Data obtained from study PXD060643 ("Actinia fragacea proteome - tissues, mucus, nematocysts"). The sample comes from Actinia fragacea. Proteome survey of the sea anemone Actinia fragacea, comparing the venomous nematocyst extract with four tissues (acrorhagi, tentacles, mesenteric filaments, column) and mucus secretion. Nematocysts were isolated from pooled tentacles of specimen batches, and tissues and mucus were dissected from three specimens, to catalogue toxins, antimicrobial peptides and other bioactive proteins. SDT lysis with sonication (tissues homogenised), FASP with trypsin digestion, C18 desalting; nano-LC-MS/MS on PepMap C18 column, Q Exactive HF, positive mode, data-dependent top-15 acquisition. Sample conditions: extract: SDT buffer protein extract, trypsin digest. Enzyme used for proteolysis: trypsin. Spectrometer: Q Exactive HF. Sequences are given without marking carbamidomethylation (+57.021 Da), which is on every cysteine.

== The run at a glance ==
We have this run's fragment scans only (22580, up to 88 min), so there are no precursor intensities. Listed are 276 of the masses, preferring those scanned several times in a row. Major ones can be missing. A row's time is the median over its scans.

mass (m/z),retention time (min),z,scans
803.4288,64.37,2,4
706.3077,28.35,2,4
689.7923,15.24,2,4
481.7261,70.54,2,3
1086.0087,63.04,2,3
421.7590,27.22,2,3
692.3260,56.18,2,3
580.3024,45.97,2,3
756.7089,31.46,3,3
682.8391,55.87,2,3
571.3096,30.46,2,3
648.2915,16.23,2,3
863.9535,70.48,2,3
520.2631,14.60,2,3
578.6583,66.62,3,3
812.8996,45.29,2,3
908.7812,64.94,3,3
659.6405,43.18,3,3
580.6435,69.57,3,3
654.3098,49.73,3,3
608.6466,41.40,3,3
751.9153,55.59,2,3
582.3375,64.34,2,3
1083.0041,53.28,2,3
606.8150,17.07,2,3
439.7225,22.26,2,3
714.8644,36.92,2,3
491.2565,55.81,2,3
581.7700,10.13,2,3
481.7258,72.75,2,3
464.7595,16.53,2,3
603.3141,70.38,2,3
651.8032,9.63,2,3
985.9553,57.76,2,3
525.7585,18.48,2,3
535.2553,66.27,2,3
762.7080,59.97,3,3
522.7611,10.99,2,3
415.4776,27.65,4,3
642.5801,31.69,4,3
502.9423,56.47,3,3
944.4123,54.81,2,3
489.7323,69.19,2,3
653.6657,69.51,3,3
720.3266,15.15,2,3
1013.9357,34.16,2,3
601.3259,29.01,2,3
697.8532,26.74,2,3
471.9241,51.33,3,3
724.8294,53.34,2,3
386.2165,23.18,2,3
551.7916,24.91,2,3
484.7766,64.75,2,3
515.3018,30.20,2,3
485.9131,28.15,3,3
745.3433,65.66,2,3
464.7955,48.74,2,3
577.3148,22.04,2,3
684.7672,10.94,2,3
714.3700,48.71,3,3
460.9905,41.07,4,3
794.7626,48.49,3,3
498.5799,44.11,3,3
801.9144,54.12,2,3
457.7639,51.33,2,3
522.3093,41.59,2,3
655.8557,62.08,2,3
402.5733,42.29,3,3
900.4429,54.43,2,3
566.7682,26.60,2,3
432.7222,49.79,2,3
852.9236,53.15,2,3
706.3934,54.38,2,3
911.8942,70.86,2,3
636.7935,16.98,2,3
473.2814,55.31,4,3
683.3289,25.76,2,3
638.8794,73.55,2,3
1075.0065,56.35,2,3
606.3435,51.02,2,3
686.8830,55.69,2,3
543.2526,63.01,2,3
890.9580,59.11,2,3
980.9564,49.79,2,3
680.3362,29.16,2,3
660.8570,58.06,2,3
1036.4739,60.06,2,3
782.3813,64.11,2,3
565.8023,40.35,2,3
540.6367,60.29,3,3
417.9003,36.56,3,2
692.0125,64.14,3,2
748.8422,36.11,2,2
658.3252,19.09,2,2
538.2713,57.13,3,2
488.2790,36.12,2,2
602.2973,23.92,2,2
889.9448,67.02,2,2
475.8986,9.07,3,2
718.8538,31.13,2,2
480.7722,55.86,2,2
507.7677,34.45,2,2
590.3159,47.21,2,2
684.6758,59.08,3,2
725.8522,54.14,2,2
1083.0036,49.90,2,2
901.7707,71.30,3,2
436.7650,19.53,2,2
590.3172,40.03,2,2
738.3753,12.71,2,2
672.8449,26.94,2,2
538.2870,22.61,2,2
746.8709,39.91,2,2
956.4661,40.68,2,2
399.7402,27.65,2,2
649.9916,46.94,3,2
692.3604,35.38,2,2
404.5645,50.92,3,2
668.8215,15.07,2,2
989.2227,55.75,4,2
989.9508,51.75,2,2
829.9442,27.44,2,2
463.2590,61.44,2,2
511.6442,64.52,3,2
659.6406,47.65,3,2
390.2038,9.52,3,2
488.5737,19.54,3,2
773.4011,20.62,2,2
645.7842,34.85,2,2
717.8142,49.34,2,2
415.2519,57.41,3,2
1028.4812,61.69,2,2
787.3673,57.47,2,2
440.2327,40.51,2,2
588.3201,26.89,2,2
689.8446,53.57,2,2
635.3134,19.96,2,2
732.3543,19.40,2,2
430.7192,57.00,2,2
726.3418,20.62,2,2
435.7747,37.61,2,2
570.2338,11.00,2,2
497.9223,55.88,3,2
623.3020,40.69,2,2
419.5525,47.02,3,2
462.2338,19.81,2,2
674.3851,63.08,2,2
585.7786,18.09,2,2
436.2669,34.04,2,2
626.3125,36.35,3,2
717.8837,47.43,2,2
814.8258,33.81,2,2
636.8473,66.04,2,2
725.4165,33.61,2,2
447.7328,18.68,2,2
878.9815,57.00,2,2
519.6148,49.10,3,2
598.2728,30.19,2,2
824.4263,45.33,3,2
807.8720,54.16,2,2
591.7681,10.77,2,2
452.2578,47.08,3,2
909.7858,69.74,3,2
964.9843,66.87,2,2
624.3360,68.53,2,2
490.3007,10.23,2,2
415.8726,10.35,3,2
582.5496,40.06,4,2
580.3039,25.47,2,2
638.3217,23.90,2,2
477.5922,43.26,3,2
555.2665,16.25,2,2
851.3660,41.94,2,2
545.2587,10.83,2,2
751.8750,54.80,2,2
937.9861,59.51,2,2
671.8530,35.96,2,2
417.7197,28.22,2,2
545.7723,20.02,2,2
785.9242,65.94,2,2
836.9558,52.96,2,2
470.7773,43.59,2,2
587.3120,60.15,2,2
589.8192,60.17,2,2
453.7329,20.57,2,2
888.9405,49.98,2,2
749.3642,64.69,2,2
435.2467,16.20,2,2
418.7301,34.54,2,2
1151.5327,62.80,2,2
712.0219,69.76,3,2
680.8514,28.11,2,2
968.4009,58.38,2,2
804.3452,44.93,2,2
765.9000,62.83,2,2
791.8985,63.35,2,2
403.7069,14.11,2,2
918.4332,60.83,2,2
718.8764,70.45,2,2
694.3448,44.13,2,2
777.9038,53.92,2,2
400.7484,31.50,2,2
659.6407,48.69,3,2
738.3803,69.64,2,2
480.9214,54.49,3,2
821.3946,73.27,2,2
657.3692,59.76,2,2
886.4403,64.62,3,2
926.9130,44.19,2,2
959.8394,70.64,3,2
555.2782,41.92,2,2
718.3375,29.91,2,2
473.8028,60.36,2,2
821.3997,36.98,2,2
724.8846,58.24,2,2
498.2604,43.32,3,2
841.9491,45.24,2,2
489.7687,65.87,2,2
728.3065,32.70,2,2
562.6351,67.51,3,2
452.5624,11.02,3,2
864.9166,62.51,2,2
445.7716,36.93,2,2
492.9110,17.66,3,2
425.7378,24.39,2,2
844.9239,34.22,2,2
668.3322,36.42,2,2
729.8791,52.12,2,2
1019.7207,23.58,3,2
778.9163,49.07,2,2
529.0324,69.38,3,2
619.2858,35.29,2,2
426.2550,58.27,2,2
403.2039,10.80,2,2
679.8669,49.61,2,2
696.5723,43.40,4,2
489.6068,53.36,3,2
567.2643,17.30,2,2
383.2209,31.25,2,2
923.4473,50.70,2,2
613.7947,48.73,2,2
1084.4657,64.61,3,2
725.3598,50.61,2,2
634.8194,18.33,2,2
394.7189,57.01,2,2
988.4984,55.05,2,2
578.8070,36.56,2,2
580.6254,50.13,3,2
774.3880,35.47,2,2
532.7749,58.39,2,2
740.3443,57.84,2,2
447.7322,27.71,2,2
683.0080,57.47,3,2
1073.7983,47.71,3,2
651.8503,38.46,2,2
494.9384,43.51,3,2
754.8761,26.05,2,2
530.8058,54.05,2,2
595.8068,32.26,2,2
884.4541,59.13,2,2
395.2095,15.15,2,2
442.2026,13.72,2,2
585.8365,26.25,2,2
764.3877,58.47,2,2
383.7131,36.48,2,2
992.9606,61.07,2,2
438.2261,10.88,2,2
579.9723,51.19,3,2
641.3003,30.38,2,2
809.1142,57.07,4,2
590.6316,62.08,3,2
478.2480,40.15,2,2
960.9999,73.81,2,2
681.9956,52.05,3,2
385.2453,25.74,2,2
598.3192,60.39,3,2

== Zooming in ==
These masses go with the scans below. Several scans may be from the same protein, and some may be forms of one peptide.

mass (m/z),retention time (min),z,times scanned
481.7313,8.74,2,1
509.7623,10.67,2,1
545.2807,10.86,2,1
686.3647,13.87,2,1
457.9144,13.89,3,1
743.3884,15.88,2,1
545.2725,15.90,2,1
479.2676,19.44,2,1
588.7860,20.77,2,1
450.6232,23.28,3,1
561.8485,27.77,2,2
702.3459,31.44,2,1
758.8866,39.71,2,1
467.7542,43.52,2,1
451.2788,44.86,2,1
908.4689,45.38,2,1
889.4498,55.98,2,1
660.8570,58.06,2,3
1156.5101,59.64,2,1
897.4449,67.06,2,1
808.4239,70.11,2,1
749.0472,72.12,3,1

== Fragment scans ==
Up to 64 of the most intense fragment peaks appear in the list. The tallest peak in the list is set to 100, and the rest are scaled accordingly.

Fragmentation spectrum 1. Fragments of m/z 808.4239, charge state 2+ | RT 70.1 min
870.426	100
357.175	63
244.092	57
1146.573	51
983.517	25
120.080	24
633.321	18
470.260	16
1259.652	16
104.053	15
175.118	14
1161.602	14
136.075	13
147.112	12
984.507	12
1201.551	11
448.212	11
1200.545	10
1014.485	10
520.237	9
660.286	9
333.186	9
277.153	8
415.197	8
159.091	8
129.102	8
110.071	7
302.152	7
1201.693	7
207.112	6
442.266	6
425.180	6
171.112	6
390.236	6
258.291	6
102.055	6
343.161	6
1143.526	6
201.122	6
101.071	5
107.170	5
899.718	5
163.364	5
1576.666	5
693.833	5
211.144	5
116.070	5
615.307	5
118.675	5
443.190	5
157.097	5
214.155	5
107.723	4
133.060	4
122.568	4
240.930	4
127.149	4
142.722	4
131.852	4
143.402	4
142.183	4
Proposed peptide: DQLIYIPLPDDASR (near certain)
Annotated peaks:
175.12 y1
333.19 y3
448.21 y4
660.29 y6
870.43 y8
983.52 y9
1146.57 y10
1259.65 y11
244.09 b2
357.18 b3
470.26 b4
633.32 b5
615.31 b5-H2O
442.27 a4
211.14 IP internal
277.15 IY internal
390.24 LIY internal
101.07 imm(Q)
136.08 imm(Y)

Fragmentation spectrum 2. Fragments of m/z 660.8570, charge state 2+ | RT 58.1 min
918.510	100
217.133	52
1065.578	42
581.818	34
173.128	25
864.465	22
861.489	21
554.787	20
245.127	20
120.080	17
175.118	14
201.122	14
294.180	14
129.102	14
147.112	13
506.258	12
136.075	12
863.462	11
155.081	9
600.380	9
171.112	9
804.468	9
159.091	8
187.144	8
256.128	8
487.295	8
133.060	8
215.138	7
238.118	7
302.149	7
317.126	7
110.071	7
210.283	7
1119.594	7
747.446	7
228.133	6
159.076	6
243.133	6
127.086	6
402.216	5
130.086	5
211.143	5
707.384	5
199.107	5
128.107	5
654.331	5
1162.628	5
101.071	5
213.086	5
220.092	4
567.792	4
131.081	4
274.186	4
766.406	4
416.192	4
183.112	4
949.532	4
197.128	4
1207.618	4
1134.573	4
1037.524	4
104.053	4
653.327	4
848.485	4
Proposed peptide: ASPFGGGFINVVR (near certain)
Annotated peaks:
175.12 y1
274.19 y2
487.30 y4
600.38 y5
747.45 y6
804.47 y7
861.49 y8
918.51 y9
1065.58 y10
1162.63 y11
581.82 y11 2+
159.08 b2
256.13 b3
238.12 b3-H2O
131.08 a2
228.13 a3
217.13 PF-CO internal
245.13 PF internal
302.15 PFG internal
416.19 PFGGG internal
120.08 imm(F)

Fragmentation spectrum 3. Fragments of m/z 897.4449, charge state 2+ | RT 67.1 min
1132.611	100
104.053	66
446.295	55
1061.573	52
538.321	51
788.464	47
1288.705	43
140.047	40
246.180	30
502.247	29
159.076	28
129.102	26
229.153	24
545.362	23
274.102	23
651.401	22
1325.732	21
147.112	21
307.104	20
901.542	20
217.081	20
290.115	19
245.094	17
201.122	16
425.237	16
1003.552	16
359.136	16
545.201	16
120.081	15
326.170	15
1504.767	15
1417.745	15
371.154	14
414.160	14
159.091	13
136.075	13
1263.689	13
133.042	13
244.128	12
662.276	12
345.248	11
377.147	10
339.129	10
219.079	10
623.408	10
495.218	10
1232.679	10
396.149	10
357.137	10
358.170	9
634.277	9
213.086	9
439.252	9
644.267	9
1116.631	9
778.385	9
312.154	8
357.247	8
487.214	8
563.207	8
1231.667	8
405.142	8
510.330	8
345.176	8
Proposed peptide: SAMSEGVACLGWVTVVK (very likely)
Annotated peaks:
147.11 y1
246.18 y2
345.25 y3
446.30 y4
545.36 y5
788.46 y7
901.54 y8
1061.57 y9
1132.61 y10
1231.67 y11
1288.71 y12
1417.75 y13
1504.77 y14
159.08 b2
290.12 b3
377.15 b4
563.21 b6
662.28 b7
129.10 y1-H2O
229.15 y2-NH3
359.14 b4-H2O
545.20 b6-H2O
644.27 b7-H2O
201.12 VT internal
217.08 SE internal
219.08 MS internal
274.10 SEG internal
405.14 MSEG internal
104.05 imm(M)
133.04 imm(C(cam))
159.09 imm(W)
1232.68 y11 isotope

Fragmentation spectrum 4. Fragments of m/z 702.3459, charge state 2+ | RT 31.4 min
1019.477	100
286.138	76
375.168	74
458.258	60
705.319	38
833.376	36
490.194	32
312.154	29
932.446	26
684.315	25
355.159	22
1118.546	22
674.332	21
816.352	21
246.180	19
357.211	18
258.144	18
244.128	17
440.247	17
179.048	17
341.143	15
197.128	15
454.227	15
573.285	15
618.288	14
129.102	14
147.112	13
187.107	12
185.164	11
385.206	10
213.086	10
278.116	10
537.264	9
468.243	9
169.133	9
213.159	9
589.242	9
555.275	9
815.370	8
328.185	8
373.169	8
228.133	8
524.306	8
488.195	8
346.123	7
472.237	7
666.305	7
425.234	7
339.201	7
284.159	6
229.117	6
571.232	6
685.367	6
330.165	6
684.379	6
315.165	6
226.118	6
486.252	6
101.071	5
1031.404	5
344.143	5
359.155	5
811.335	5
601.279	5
Proposed peptide: GDIVSVQSCPDVK (near certain)
Annotated peaks:
147.11 y1
246.18 y2
458.26 y4
618.29 y5
705.32 y6
833.38 y7
932.45 y8
1019.48 y9
1118.55 y10
286.14 b3
385.21 b4
472.24 b5
129.10 y1-H2O
440.25 y4-H2O
815.37 y7-H2O
816.35 y7-NH3
454.23 b5-H2O
258.14 a3
357.21 a4
185.16 IV-CO internal
187.11 VS internal
213.09 PD internal
213.16 IV internal
228.13 VQ internal
229.12 DI internal
312.15 PDV internal
315.17 SVQ internal
328.19 DIV internal
101.07 imm(Q)

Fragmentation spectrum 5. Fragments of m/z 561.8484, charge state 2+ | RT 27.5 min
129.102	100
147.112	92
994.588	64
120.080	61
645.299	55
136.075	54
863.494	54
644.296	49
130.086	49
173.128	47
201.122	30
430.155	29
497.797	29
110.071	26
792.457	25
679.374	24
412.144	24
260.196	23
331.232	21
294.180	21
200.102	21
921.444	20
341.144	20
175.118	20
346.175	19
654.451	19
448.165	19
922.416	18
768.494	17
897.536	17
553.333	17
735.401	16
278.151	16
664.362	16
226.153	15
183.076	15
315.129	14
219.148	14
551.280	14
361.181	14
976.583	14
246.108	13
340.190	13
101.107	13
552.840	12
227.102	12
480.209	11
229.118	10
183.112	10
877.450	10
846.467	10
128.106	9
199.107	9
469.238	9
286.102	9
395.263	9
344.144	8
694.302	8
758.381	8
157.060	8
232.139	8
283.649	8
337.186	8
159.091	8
Proposed peptide: KPENPLIAIK (near certain)
Annotated peaks:
147.11 y1
260.20 y2
331.23 y3
654.45 y6
768.49 y7
897.54 y8
994.59 y9
497.80 y9 2+
226.15 b2
469.24 b4
283.65 b5 2+
679.37 b6
340.19 b6 2+
792.46 b7
863.49 b8
976.58 b9
129.10 y1-H2O
130.09 y1-NH3
337.19 b3-H2O
846.47 b8-NH3
101.11 a1
552.84 parent-H2O 2+
553.33 parent-NH3 2+
341.14 PEN internal
395.26 PLIA internal
551.28 PENPL internal
664.36 PENPLI internal

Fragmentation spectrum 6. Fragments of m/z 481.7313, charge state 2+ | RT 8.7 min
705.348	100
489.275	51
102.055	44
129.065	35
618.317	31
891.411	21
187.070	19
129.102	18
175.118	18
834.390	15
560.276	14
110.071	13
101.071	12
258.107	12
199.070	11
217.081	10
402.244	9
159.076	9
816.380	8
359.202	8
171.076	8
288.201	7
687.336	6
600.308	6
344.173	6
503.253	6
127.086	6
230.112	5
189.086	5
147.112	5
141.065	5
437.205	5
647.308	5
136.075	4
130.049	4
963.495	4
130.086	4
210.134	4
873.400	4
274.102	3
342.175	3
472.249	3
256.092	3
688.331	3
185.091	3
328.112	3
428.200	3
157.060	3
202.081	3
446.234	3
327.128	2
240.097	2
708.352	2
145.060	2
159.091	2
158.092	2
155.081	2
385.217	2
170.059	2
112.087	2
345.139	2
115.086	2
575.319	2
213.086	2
Proposed peptide: AGESESNLR (near certain)
Annotated peaks:
175.12 y1
288.20 y2
402.24 y3
489.28 y4
618.32 y5
705.35 y6
834.39 y7
891.41 y8
129.07 b2
258.11 b3
345.14 b4
158.09 y1-NH3
385.22 y3-NH3
472.25 y4-NH3
600.31 y5-H2O
687.34 y6-H2O
344.17 y6-H2O 2+
816.38 y7-H2O
873.40 y8-H2O
437.21 y8-H2O 2+
240.10 b3-H2O
327.13 b4-H2O
101.07 a2
230.11 a3
159.08 GE-CO internal
187.07 GE internal
189.09 ES-CO internal
199.07 ES-H2O internal
202.08 SN internal
217.08 ES internal
256.09 GES-H2O internal
274.10 GES internal
102.06 imm(E)
112.09 imm(R-NH3)

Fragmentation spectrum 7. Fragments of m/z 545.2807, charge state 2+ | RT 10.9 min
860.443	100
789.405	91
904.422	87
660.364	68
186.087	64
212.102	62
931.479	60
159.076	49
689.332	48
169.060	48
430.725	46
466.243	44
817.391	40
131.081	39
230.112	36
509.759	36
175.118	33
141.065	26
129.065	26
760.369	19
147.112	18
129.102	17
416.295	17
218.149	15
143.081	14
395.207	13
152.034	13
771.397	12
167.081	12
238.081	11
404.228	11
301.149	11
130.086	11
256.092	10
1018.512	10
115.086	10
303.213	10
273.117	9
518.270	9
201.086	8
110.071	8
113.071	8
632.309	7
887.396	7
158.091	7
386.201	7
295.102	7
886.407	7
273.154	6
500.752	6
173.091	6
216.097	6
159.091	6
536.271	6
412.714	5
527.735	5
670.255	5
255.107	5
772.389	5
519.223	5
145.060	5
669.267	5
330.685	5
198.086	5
Proposed peptide: ASAAEDELKR (near certain)
Annotated peaks:
175.12 y1
303.21 y2
416.30 y3
660.36 y5
330.69 y5 2+
789.41 y6
395.21 y6 2+
860.44 y7
430.73 y7 2+
931.48 y8
466.24 y8 2+
1018.51 y9
509.76 y9 2+
159.08 b2
230.11 b3
301.15 b4
158.09 y1-NH3
771.40 y6-H2O
386.20 y6-H2O 2+
500.75 y9-H2O 2+
141.07 b2-H2O
212.10 b3-H2O
131.08 a2
273.15 a4
536.27 parent-H2O 2+
115.09 AA-CO internal
143.08 AA internal
173.09 AE-CO internal
201.09 AE internal

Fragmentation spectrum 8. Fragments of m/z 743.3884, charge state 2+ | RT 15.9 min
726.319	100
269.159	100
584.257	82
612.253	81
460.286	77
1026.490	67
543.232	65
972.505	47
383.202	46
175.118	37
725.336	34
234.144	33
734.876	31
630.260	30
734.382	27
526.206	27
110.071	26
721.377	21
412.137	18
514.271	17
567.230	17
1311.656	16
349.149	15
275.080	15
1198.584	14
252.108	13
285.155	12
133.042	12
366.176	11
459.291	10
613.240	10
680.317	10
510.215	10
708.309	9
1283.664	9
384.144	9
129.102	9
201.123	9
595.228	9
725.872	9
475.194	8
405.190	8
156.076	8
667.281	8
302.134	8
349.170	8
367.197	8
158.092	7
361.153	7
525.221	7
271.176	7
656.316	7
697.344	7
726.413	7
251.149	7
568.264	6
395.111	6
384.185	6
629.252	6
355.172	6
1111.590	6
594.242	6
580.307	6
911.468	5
Proposed peptide: AATNRPNSVDTALR (likely)
Annotated peaks:
175.12 y1
460.29 y4
972.51 y9
514.27 b5
911.47 b9
1026.49 b10
1198.58 b12
1311.66 b13
158.09 y1-NH3
271.18 y2-NH3
1111.59 y10-NH3
1283.66 a13
734.38 parent-H2O 2+
734.88 parent-NH3 2+
302.13 SVD internal

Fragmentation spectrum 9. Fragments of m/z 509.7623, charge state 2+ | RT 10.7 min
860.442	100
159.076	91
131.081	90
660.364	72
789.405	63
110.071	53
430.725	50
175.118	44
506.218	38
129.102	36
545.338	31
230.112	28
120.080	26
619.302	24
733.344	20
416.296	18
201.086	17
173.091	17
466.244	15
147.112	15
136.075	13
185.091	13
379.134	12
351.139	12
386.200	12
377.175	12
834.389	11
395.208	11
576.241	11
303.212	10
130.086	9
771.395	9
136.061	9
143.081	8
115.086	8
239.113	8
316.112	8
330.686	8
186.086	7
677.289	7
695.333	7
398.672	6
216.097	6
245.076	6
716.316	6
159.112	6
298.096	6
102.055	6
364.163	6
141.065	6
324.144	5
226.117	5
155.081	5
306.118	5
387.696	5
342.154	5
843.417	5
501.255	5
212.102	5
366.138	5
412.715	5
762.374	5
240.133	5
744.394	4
Relative to scan 7, the neutral mass is about 71.04 Da lighter. Recurring here: scan 7's y3, y5, y5 2+, y6, y6 2+, y7, y7 2+ and y8 2+. Shifted by that mass: scan 7's b3 to 159.08 (b2 here), b4 to 230.11 (b3 here).
Proposed peptide: SAAEDELKR (near certain)
Annotated peaks:
175.12 y1
303.21 y2
416.30 y3
545.34 y4
660.36 y5
330.69 y5 2+
789.41 y6
395.21 y6 2+
860.44 y7
430.73 y7 2+
466.24 y8 2+
159.08 b2
230.11 b3
771.40 y6-H2O
386.20 y6-H2O 2+
843.42 y7-NH3
141.07 b2-H2O
212.10 b3-H2O
131.08 a2
115.09 AA-CO internal
143.08 AA internal
173.09 AE-CO internal
201.09 AE internal
245.08 ED internal
316.11 AED internal
102.06 imm(E)

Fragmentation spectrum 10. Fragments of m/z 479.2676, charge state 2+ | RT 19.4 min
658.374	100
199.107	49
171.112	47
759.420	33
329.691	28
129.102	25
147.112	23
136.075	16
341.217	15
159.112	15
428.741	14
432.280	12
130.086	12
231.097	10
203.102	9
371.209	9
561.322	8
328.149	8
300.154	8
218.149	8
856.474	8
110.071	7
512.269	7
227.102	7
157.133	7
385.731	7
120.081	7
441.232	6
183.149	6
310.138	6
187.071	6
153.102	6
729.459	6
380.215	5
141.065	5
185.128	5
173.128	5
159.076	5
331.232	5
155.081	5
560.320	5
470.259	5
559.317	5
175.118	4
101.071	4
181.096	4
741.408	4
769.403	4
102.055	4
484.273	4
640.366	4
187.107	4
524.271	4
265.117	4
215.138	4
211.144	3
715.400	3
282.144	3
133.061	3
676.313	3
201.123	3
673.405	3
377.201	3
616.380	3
Proposed peptide: TPTPETLAK (near certain)
Annotated peaks:
147.11 y1
218.15 y2
331.23 y3
432.28 y4
561.32 y5
658.37 y6
329.69 y6 2+
759.42 y7
380.22 y7 2+
856.47 y8
428.74 y8 2+
199.11 b2
300.15 b3
129.10 y1-H2O
130.09 y1-NH3
201.12 y2-NH3
640.37 y6-H2O
741.41 y7-H2O
371.21 y7-H2O 2+
181.10 b2-H2O
282.14 b3-H2O
171.11 a2
470.26 parent-H2O 2+
157.13 LA-CO internal
185.13 LA internal
203.10 ET-CO internal
215.14 TL internal
227.10 PE internal
231.10 ET internal
310.14 TPE-H2O internal
328.15 TPE internal
441.23 PETL internal
512.27 PETLA internal
102.06 imm(E)

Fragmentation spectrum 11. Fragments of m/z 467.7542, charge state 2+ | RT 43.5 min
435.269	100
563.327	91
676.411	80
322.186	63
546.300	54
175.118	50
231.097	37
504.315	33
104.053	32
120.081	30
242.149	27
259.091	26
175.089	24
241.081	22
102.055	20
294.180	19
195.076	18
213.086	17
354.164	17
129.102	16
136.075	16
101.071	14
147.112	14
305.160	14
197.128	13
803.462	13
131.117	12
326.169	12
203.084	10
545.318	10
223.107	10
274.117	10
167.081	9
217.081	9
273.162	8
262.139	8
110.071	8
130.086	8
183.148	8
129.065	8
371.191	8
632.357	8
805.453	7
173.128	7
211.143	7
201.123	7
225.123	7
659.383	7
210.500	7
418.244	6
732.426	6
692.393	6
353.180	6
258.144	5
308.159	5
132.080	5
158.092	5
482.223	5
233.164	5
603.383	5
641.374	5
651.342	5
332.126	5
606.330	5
Proposed peptide: EELQLFR (near certain)
Annotated peaks:
175.12 y1
322.19 y2
435.27 y3
563.33 y4
676.41 y5
805.45 y6
259.09 b2
158.09 y1-NH3
305.16 y2-NH3
418.24 y3-NH3
545.32 y4-H2O
546.30 y4-NH3
659.38 y5-NH3
241.08 b2-H2O
354.16 b3-H2O
482.22 b4-H2O
102.06 a1
231.10 a2
242.15 LQ internal
353.18 ELQ-H2O internal
371.19 ELQ internal
101.07 imm(Q)
120.08 imm(F)

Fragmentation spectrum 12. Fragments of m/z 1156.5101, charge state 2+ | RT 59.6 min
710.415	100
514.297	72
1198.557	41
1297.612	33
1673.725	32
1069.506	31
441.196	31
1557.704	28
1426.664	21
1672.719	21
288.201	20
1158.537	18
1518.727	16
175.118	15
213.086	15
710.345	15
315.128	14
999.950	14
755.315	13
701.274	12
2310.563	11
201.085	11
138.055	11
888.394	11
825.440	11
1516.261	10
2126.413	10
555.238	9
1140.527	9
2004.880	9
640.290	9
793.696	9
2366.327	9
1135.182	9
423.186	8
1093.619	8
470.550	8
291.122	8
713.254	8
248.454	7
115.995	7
Proposed peptide: AENPDLDMEVEDEDPVPEIR (near certain)
Annotated peaks:
175.12 y1
288.20 y2
514.30 y4
710.42 y6
825.44 y7
1069.51 y9
1198.56 y10
1297.61 y11
1426.66 y12
1557.70 y13
1672.72 y14
201.09 b2
315.13 b3
640.29 b6
755.32 b7
213.09 PD internal
441.20 PDLD internal
701.27 PDLDME internal
1673.73 y14 isotope

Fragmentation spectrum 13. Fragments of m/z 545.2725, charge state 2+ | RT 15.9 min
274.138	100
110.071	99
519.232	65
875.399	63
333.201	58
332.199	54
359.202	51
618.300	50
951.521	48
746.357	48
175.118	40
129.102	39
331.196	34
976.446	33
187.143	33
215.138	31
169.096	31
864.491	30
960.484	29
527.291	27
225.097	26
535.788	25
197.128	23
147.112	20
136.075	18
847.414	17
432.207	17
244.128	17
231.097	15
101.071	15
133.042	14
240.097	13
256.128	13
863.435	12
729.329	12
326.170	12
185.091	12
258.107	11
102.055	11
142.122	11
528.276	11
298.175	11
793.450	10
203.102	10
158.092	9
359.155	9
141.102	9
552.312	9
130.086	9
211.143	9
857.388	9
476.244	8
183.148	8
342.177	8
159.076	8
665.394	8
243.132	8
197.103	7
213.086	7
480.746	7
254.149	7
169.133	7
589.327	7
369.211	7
Proposed peptide: LTEQVCPSR (near certain)
Annotated peaks:
175.12 y1
359.20 y3
519.23 y4
618.30 y5
746.36 y6
875.40 y7
976.45 y8
215.14 b2
158.09 y1-NH3
342.18 y3-NH3
729.33 y6-NH3
857.39 y7-H2O
197.13 b2-H2O
326.17 b3-H2O
187.14 a2
359.16 TEQ internal
101.07 imm(Q)
102.06 imm(E)
133.04 imm(C(cam))

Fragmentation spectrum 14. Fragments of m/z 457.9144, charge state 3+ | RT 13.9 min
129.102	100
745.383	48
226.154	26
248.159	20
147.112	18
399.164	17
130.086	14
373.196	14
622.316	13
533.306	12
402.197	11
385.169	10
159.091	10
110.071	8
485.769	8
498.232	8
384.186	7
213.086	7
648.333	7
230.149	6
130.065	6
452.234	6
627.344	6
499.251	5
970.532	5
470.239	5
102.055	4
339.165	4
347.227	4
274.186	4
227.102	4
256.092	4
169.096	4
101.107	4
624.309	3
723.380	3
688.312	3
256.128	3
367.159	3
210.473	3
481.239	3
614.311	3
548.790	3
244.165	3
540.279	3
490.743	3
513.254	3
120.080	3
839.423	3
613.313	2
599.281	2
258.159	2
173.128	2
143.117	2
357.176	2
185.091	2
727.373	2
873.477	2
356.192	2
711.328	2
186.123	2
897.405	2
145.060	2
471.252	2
Proposed peptide: KGSEPKPDWVTK (near certain)
Annotated peaks:
147.11 y1
248.16 y2
347.23 y3
533.31 y4
648.33 y5
745.38 y6
373.20 y6 2+
873.48 y7
970.53 y8
485.77 y8 2+
622.32 y11 2+
186.12 b2
402.20 b4
499.25 b5
627.34 b6
839.42 b8
513.25 b9 2+
613.31 b11 2+
129.10 y1-H2O
130.09 y1-NH3
230.15 y2-H2O
727.37 y6-H2O
169.10 b2-NH3
256.13 b3-NH3
384.19 b4-H2O
385.17 b4-NH3
481.24 b5-H2O
101.11 a1
471.25 a5
452.23 parent-NH3 3+
145.06 GS internal
185.09 PD-CO internal
213.09 PD internal
226.15 PK internal
227.10 EP internal
399.16 PDW internal
498.23 PDWV internal
599.28 PDWVT internal
624.31 PKPDW internal
723.38 PKPDWV internal
102.06 imm(E)
159.09 imm(W)

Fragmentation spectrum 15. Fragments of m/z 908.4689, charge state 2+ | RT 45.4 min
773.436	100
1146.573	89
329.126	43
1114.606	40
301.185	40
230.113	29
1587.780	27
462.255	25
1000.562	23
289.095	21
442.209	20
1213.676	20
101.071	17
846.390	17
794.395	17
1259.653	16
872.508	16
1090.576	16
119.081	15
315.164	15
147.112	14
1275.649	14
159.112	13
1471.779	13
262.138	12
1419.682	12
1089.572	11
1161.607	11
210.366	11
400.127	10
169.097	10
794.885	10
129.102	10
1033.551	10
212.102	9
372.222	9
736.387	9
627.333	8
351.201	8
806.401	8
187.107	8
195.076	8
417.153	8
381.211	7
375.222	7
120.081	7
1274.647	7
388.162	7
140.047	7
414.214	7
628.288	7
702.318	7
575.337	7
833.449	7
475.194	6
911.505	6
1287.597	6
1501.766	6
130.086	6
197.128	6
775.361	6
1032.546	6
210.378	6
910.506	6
Proposed peptide: SVQCQVNGAVPTISIDK (near certain)
Annotated peaks:
147.11 y1
262.14 y2
375.22 y3
462.26 y4
575.34 y5
773.44 y7
872.51 y8
1000.56 y10
1114.61 y11
1213.68 y12
1501.77 y14
187.11 b2
315.16 b3
475.19 b4
702.32 b6
129.10 y1-H2O
130.09 y1-NH3
806.40 y15-H2O 2+
169.10 b2-H2O
159.11 a2
388.16 VQC internal
417.15 QCQ internal
627.33 PTISID internal
101.07 imm(Q)

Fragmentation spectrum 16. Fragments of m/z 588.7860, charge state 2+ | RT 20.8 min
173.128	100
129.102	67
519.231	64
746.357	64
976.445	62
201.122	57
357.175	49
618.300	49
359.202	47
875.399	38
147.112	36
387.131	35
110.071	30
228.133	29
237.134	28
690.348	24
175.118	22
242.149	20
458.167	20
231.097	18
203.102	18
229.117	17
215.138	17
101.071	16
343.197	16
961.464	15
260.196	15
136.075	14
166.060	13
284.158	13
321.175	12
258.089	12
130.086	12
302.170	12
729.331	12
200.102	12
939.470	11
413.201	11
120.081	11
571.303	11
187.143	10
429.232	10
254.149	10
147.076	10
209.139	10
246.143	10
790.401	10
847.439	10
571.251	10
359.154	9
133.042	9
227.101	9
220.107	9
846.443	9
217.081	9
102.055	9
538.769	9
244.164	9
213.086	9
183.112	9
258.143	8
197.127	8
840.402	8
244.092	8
Against scan 13, this peptide measures about 87.03 Da heavier. Recurring here: scan 13's y1, y3, y4, y5, y6, y7 and y8. Shifted by that mass: scan 13's b2 to 302.17 (b3 here).
Proposed peptide: SLTEQVCPSR (near certain)
Annotated peaks:
175.12 y1
359.20 y3
519.23 y4
618.30 y5
746.36 y6
875.40 y7
976.45 y8
201.12 b2
302.17 b3
729.33 y6-NH3
183.11 b2-H2O
284.16 b3-H2O
413.20 b4-H2O
173.13 a2
187.14 LT-CO internal
197.13 LT-H2O internal
203.10 TE-CO internal
213.09 TE-H2O internal
215.14 LT internal
228.13 QV internal
231.10 TE internal
258.09 CP internal
357.18 EQV internal
359.15 TEQ internal
101.07 imm(Q)
102.06 imm(E)
133.04 imm(C(cam))

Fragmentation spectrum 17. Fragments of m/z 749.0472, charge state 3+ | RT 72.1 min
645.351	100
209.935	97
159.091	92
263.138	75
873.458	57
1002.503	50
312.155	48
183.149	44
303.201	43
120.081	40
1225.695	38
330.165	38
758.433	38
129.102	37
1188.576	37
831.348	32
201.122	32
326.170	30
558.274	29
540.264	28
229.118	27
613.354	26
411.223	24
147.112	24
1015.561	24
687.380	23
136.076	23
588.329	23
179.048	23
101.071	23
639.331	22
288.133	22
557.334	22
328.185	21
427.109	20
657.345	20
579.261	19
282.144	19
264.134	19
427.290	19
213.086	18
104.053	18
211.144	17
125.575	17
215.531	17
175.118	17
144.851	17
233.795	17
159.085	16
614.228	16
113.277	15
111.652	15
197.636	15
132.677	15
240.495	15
Proposed peptide: ETVVEVPTTTWEDIGGLDGVK (near certain)
Annotated peaks:
147.11 y1
303.20 y3
588.33 y6
645.35 y7
758.43 y8
873.46 y9
1002.50 y10
1188.58 y11
330.17 b3
558.27 b5
657.35 b6
129.10 y1-H2O
213.09 b2-H2O
312.16 b3-H2O
411.22 b4-H2O
540.26 b5-H2O
639.33 b6-H2O
201.12 TV internal
229.12 VE internal
288.13 TW internal
326.17 EVP internal
328.19 VVE internal
159.09 imm(W)

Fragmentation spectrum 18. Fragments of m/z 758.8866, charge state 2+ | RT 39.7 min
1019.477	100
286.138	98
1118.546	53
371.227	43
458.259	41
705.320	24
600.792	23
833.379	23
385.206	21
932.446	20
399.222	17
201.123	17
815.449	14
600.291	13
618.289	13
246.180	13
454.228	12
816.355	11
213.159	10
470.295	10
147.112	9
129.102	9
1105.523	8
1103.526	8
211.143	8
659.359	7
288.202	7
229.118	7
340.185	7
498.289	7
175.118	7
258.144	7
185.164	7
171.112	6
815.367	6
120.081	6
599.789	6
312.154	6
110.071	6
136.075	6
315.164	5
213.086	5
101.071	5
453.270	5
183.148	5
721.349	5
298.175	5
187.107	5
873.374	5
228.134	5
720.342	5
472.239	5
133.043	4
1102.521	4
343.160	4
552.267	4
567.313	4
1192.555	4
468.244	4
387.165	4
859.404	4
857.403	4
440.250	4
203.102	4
Relative to scan 4, this peptide measures about 113.08 Da heavier. Recurring here: scan 4's y2, y4, y5, y6, y7, y8, y9 and y10. Shifted by that mass: scan 4's b3 to 399.22 (b4 here), b4 to 498.29 (b5 here).
Proposed peptide: LGDIVSVQSCPDVK (near certain)
Annotated peaks:
147.11 y1
246.18 y2
458.26 y4
618.29 y5
705.32 y6
833.38 y7
932.45 y8
1019.48 y9
1118.55 y10
171.11 b2
286.14 b3
399.22 b4
498.29 b5
129.10 y1-H2O
440.25 y4-H2O
815.37 y7-H2O
816.36 y7-NH3
567.31 b6-H2O
258.14 a3
371.23 a4
470.30 a5
185.16 IV-CO internal
187.11 VS internal
201.12 DI-CO internal
213.09 PD internal
213.16 IV internal
228.13 VQ internal
229.12 DI internal
312.15 PDV internal
315.16 SVQ internal
385.21 GDIV internal
101.07 imm(Q)
133.04 imm(C(cam))

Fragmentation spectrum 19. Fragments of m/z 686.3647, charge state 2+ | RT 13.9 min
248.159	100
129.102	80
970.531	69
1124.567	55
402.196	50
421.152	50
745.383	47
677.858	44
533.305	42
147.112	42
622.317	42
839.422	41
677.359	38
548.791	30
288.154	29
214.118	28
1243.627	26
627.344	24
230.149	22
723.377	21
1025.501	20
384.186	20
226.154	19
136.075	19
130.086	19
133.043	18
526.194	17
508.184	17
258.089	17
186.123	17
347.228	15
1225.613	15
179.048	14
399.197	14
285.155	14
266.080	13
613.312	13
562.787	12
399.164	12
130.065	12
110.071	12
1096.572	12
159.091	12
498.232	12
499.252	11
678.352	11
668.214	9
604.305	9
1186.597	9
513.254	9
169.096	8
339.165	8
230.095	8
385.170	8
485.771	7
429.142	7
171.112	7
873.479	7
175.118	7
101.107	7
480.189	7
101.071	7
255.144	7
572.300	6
The same neutral mass as scan 14, at another charge and at about the same time. The peaks in common include that scan's y2, y3, y4, y6, y7, y8, y8 2+ and y11 2+.
Proposed peptide: KGSEPKPDWVTK (near certain)
Annotated peaks:
147.11 y1
248.16 y2
347.23 y3
533.31 y4
745.38 y6
873.48 y7
970.53 y8
485.77 y8 2+
1186.60 y10
1243.63 y11
622.32 y11 2+
186.12 b2
402.20 b4
499.25 b5
627.34 b6
839.42 b8
1025.50 b9
513.25 b9 2+
1124.57 b10
562.79 b10 2+
1225.61 b11
613.31 b11 2+
129.10 y1-H2O
130.09 y1-NH3
230.15 y2-H2O
169.10 b2-NH3
255.14 b3-H2O
384.19 b4-H2O
385.17 b4-NH3
604.31 b11-H2O 2+
101.11 a1
1096.57 a10
677.36 parent-H2O 2+
226.15 PK internal
399.16 PDW internal
498.23 PDWV internal
723.38 PKPDWV internal
159.09 imm(W)
677.86 parent-H2O 2+ isotope

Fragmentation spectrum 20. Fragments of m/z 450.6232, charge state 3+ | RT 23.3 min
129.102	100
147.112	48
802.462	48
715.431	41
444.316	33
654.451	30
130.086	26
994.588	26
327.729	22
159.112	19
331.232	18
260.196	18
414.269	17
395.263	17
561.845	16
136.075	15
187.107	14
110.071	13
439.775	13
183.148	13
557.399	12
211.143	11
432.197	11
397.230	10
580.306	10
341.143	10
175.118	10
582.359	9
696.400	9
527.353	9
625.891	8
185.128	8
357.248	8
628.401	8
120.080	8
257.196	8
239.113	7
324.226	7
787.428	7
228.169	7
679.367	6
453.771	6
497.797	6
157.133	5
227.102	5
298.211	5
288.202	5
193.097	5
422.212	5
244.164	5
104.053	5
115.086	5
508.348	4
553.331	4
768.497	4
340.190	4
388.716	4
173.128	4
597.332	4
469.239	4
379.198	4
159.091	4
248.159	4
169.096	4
Relative to scan 5, this peptide measures about 227.17 Da heavier. Shared peaks include scan 5's y1, y2, y3, y6, y7, y9 and y9 2+. Shifted by that mass, divided by the ion's charge: scan 5's b4 to 696.40 (b6 here), b5 2+ to 397.23 (b7 2+ here), b6 2+ to 453.77 (b8 2+ here).
Proposed peptide: VKKPENPLIAIK (near certain)
Annotated peaks:
147.11 y1
260.20 y2
331.23 y3
444.32 y4
557.40 y5
654.45 y6
327.73 y6 2+
768.50 y7
994.59 y9
497.80 y9 2+
561.85 y10 2+
625.89 y11 2+
228.17 b2
582.36 b5
696.40 b6
397.23 b7 2+
453.77 b8 2+
129.10 y1-H2O
130.09 y1-NH3
553.33 y10-NH3 2+
211.14 b2-NH3
679.37 b6-NH3
340.19 b6-NH3 2+
388.72 b7-NH3 2+
157.13 IA-CO internal
185.13 IA internal
227.10 PE internal
257.20 KK internal
298.21 LIA internal
324.23 PLI internal
341.14 PEN internal
395.26 PLIA internal
469.24 KPEN internal
508.35 PLIAI internal

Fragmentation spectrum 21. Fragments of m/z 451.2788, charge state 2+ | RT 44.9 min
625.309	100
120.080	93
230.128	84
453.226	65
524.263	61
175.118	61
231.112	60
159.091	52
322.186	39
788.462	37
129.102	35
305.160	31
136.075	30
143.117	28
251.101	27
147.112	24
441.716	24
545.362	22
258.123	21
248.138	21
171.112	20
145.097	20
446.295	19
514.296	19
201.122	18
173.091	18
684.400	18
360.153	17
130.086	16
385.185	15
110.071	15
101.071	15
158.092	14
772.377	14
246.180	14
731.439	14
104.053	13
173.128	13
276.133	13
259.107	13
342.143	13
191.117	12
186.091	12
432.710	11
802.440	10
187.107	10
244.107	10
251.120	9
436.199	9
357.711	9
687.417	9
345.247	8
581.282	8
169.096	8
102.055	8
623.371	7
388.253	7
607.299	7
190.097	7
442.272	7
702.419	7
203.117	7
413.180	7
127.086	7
Relative to scan 3, the neutral mass is about 892.33 Da lighter. The peaks in common include that scan's y1, y2, y3, y4, y5 and y7.
Proposed peptide: LGWVTVVK (near certain)
Annotated peaks:
147.11 y1
246.18 y2
345.25 y3
446.30 y4
545.36 y5
731.44 y6
788.46 y7
171.11 b2
129.10 y1-H2O
130.09 y1-NH3
357.71 y6-NH3 2+
143.12 a2
442.27 parent-H2O 2+
159.09 imm(W)

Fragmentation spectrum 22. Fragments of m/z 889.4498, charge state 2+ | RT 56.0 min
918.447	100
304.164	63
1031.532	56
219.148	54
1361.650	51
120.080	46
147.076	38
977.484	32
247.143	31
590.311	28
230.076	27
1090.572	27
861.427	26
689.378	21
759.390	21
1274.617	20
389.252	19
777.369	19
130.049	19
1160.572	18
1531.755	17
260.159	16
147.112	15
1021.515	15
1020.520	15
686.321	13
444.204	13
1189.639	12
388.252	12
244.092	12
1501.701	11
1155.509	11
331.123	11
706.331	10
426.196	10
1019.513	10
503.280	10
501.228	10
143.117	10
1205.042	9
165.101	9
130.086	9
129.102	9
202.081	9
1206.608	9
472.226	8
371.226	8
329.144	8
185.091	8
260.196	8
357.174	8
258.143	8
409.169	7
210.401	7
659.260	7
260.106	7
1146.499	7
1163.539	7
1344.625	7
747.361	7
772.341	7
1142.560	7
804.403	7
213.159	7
Proposed peptide: none found

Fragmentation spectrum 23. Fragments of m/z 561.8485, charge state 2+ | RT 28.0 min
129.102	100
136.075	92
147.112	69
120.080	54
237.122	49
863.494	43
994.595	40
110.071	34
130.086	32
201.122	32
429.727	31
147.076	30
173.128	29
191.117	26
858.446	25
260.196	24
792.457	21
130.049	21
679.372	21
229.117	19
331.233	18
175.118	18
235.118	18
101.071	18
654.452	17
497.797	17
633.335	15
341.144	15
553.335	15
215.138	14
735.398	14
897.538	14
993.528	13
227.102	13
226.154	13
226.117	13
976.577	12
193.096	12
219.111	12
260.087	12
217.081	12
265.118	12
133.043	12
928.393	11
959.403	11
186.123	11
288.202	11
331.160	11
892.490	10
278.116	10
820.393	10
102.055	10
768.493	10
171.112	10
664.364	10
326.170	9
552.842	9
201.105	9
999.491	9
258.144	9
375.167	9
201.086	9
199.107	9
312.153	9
Same precursor as scan 5. Recurring here: that scan's y1, y2, y3, y6, y7, y8, y9 and y9 2+.
Proposed peptide: KPENPLIAIK (near certain)
Annotated peaks:
147.11 y1
260.20 y2
331.23 y3
654.45 y6
768.49 y7
897.54 y8
994.60 y9
497.80 y9 2+
226.15 b2
679.37 b6
792.46 b7
863.49 b8
976.58 b9
129.10 y1-H2O
130.09 y1-NH3
552.84 parent-H2O 2+
553.34 parent-NH3 2+
341.14 PEN internal
664.36 PENPLI internal
102.06 imm(E)

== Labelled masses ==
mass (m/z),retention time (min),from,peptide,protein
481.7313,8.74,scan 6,AGESESNLR,vesicle-fusing ATPase (A0A6P8IMB3)
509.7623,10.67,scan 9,SAAEDELKR,Tropomyosin-like (A0A6P8IPS3)
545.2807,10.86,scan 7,ASAAEDELKR,Tropomyosin-like (A0A6P8IPS3)
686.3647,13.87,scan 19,KGSEPKPDWVTK,RNA-binding protein 25-like isoform X1 (A0A6P8J6Q8)
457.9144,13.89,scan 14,KGSEPKPDWVTK,RNA-binding protein 25-like isoform X1 (A0A6P8J6Q8)
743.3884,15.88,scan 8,AATNRPNSVDTALR (uncertain),"vesicle-fusing ATPase (A0A6P8IMB3), if the peptide is right"
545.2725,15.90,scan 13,LTEQVCPSR,Uncharacterized protein LOC116286317 (A0A6P8H7E4)
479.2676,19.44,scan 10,TPTPETLAK,Adenylyl cyclase-associated protein (A0A6P8HGA7)
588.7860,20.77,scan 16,SLTEQVCPSR,Uncharacterized protein LOC116286317 (A0A6P8H7E4)
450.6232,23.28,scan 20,VKKPENPLIAIK,RNA-binding protein 25-like isoform X1 (A0A6P8J6Q8)
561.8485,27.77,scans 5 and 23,KPENPLIAIK,RNA-binding protein 25-like isoform X1 (A0A6P8J6Q8)
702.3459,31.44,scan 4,GDIVSVQSCPDVK,vesicle-fusing ATPase (A0A6P8IMB3)
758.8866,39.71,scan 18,LGDIVSVQSCPDVK,vesicle-fusing ATPase (A0A6P8IMB3)
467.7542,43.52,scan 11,EELQLFR,vesicle-fusing ATPase (A0A6P8IMB3)
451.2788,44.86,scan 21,LGWVTVVK,Adenylyl cyclase-associated protein (A0A6P8HGA7)
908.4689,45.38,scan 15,SVQCQVNGAVPTISIDK,Adenylyl cyclase-associated protein (A0A6P8HGA7)
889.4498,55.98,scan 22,not assigned,-
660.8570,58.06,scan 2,ASPFGGGFINVVR,RNA-binding protein 25-like isoform X1 (A0A6P8J6Q8)
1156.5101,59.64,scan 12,AENPDLDMEVEDEDPVPEIR,vesicle-fusing ATPase (A0A6P8IMB3)
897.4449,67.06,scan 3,SAMSEGVACLGWVTVVK,Adenylyl cyclase-associated protein (A0A6P8HGA7)
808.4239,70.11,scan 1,DQLIYIPLPDDASR,vesicle-fusing ATPase (A0A6P8IMB3)
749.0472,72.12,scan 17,ETVVEVPTTTWEDIGGLDGVK,vesicle-fusing ATPase (A0A6P8IMB3)

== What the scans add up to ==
- Scans 1, 4, 6, 11, 12, 17 and 18: 7 peptides of vesicle-fusing ATPase (LOC116302752, A0A6P8IMB3, Actinia tenebrosa). These scans cover residues 42-48, 91-104, 274-282, 461-481, 635-648 and 709-728 of its 806 residues. Scan 8 may belong here too.
- Scans 2, 5, 14, 19, 20 and 23: 4 peptides of RNA-binding protein 25-like isoform X1 (LOC116309075, A0A6P8J6Q8, Actinia tenebrosa). These scans cover residues 311-323 and 342-365 of its 441 residues.
- Scans 3, 10, 15 and 21: 4 peptides of Adenylyl cyclase-associated protein (LOC116292297, A0A6P8HGA7, Actinia tenebrosa). These scans cover residues 87-95, 124-140 and 383-399 of its 461 residues.
- Scans 7 and 9: 2 peptides of Tropomyosin-like (LOC116303629, A0A6P8IPS3, Actinia tenebrosa). These scans cover residues 22-31 of its 242 residues.
- Scans 13 and 16: 2 peptides of Uncharacterized protein LOC116286317 (LOC116286317, A0A6P8H7E4, Actinia tenebrosa). These scans cover residues 354-363 of its 521 residues.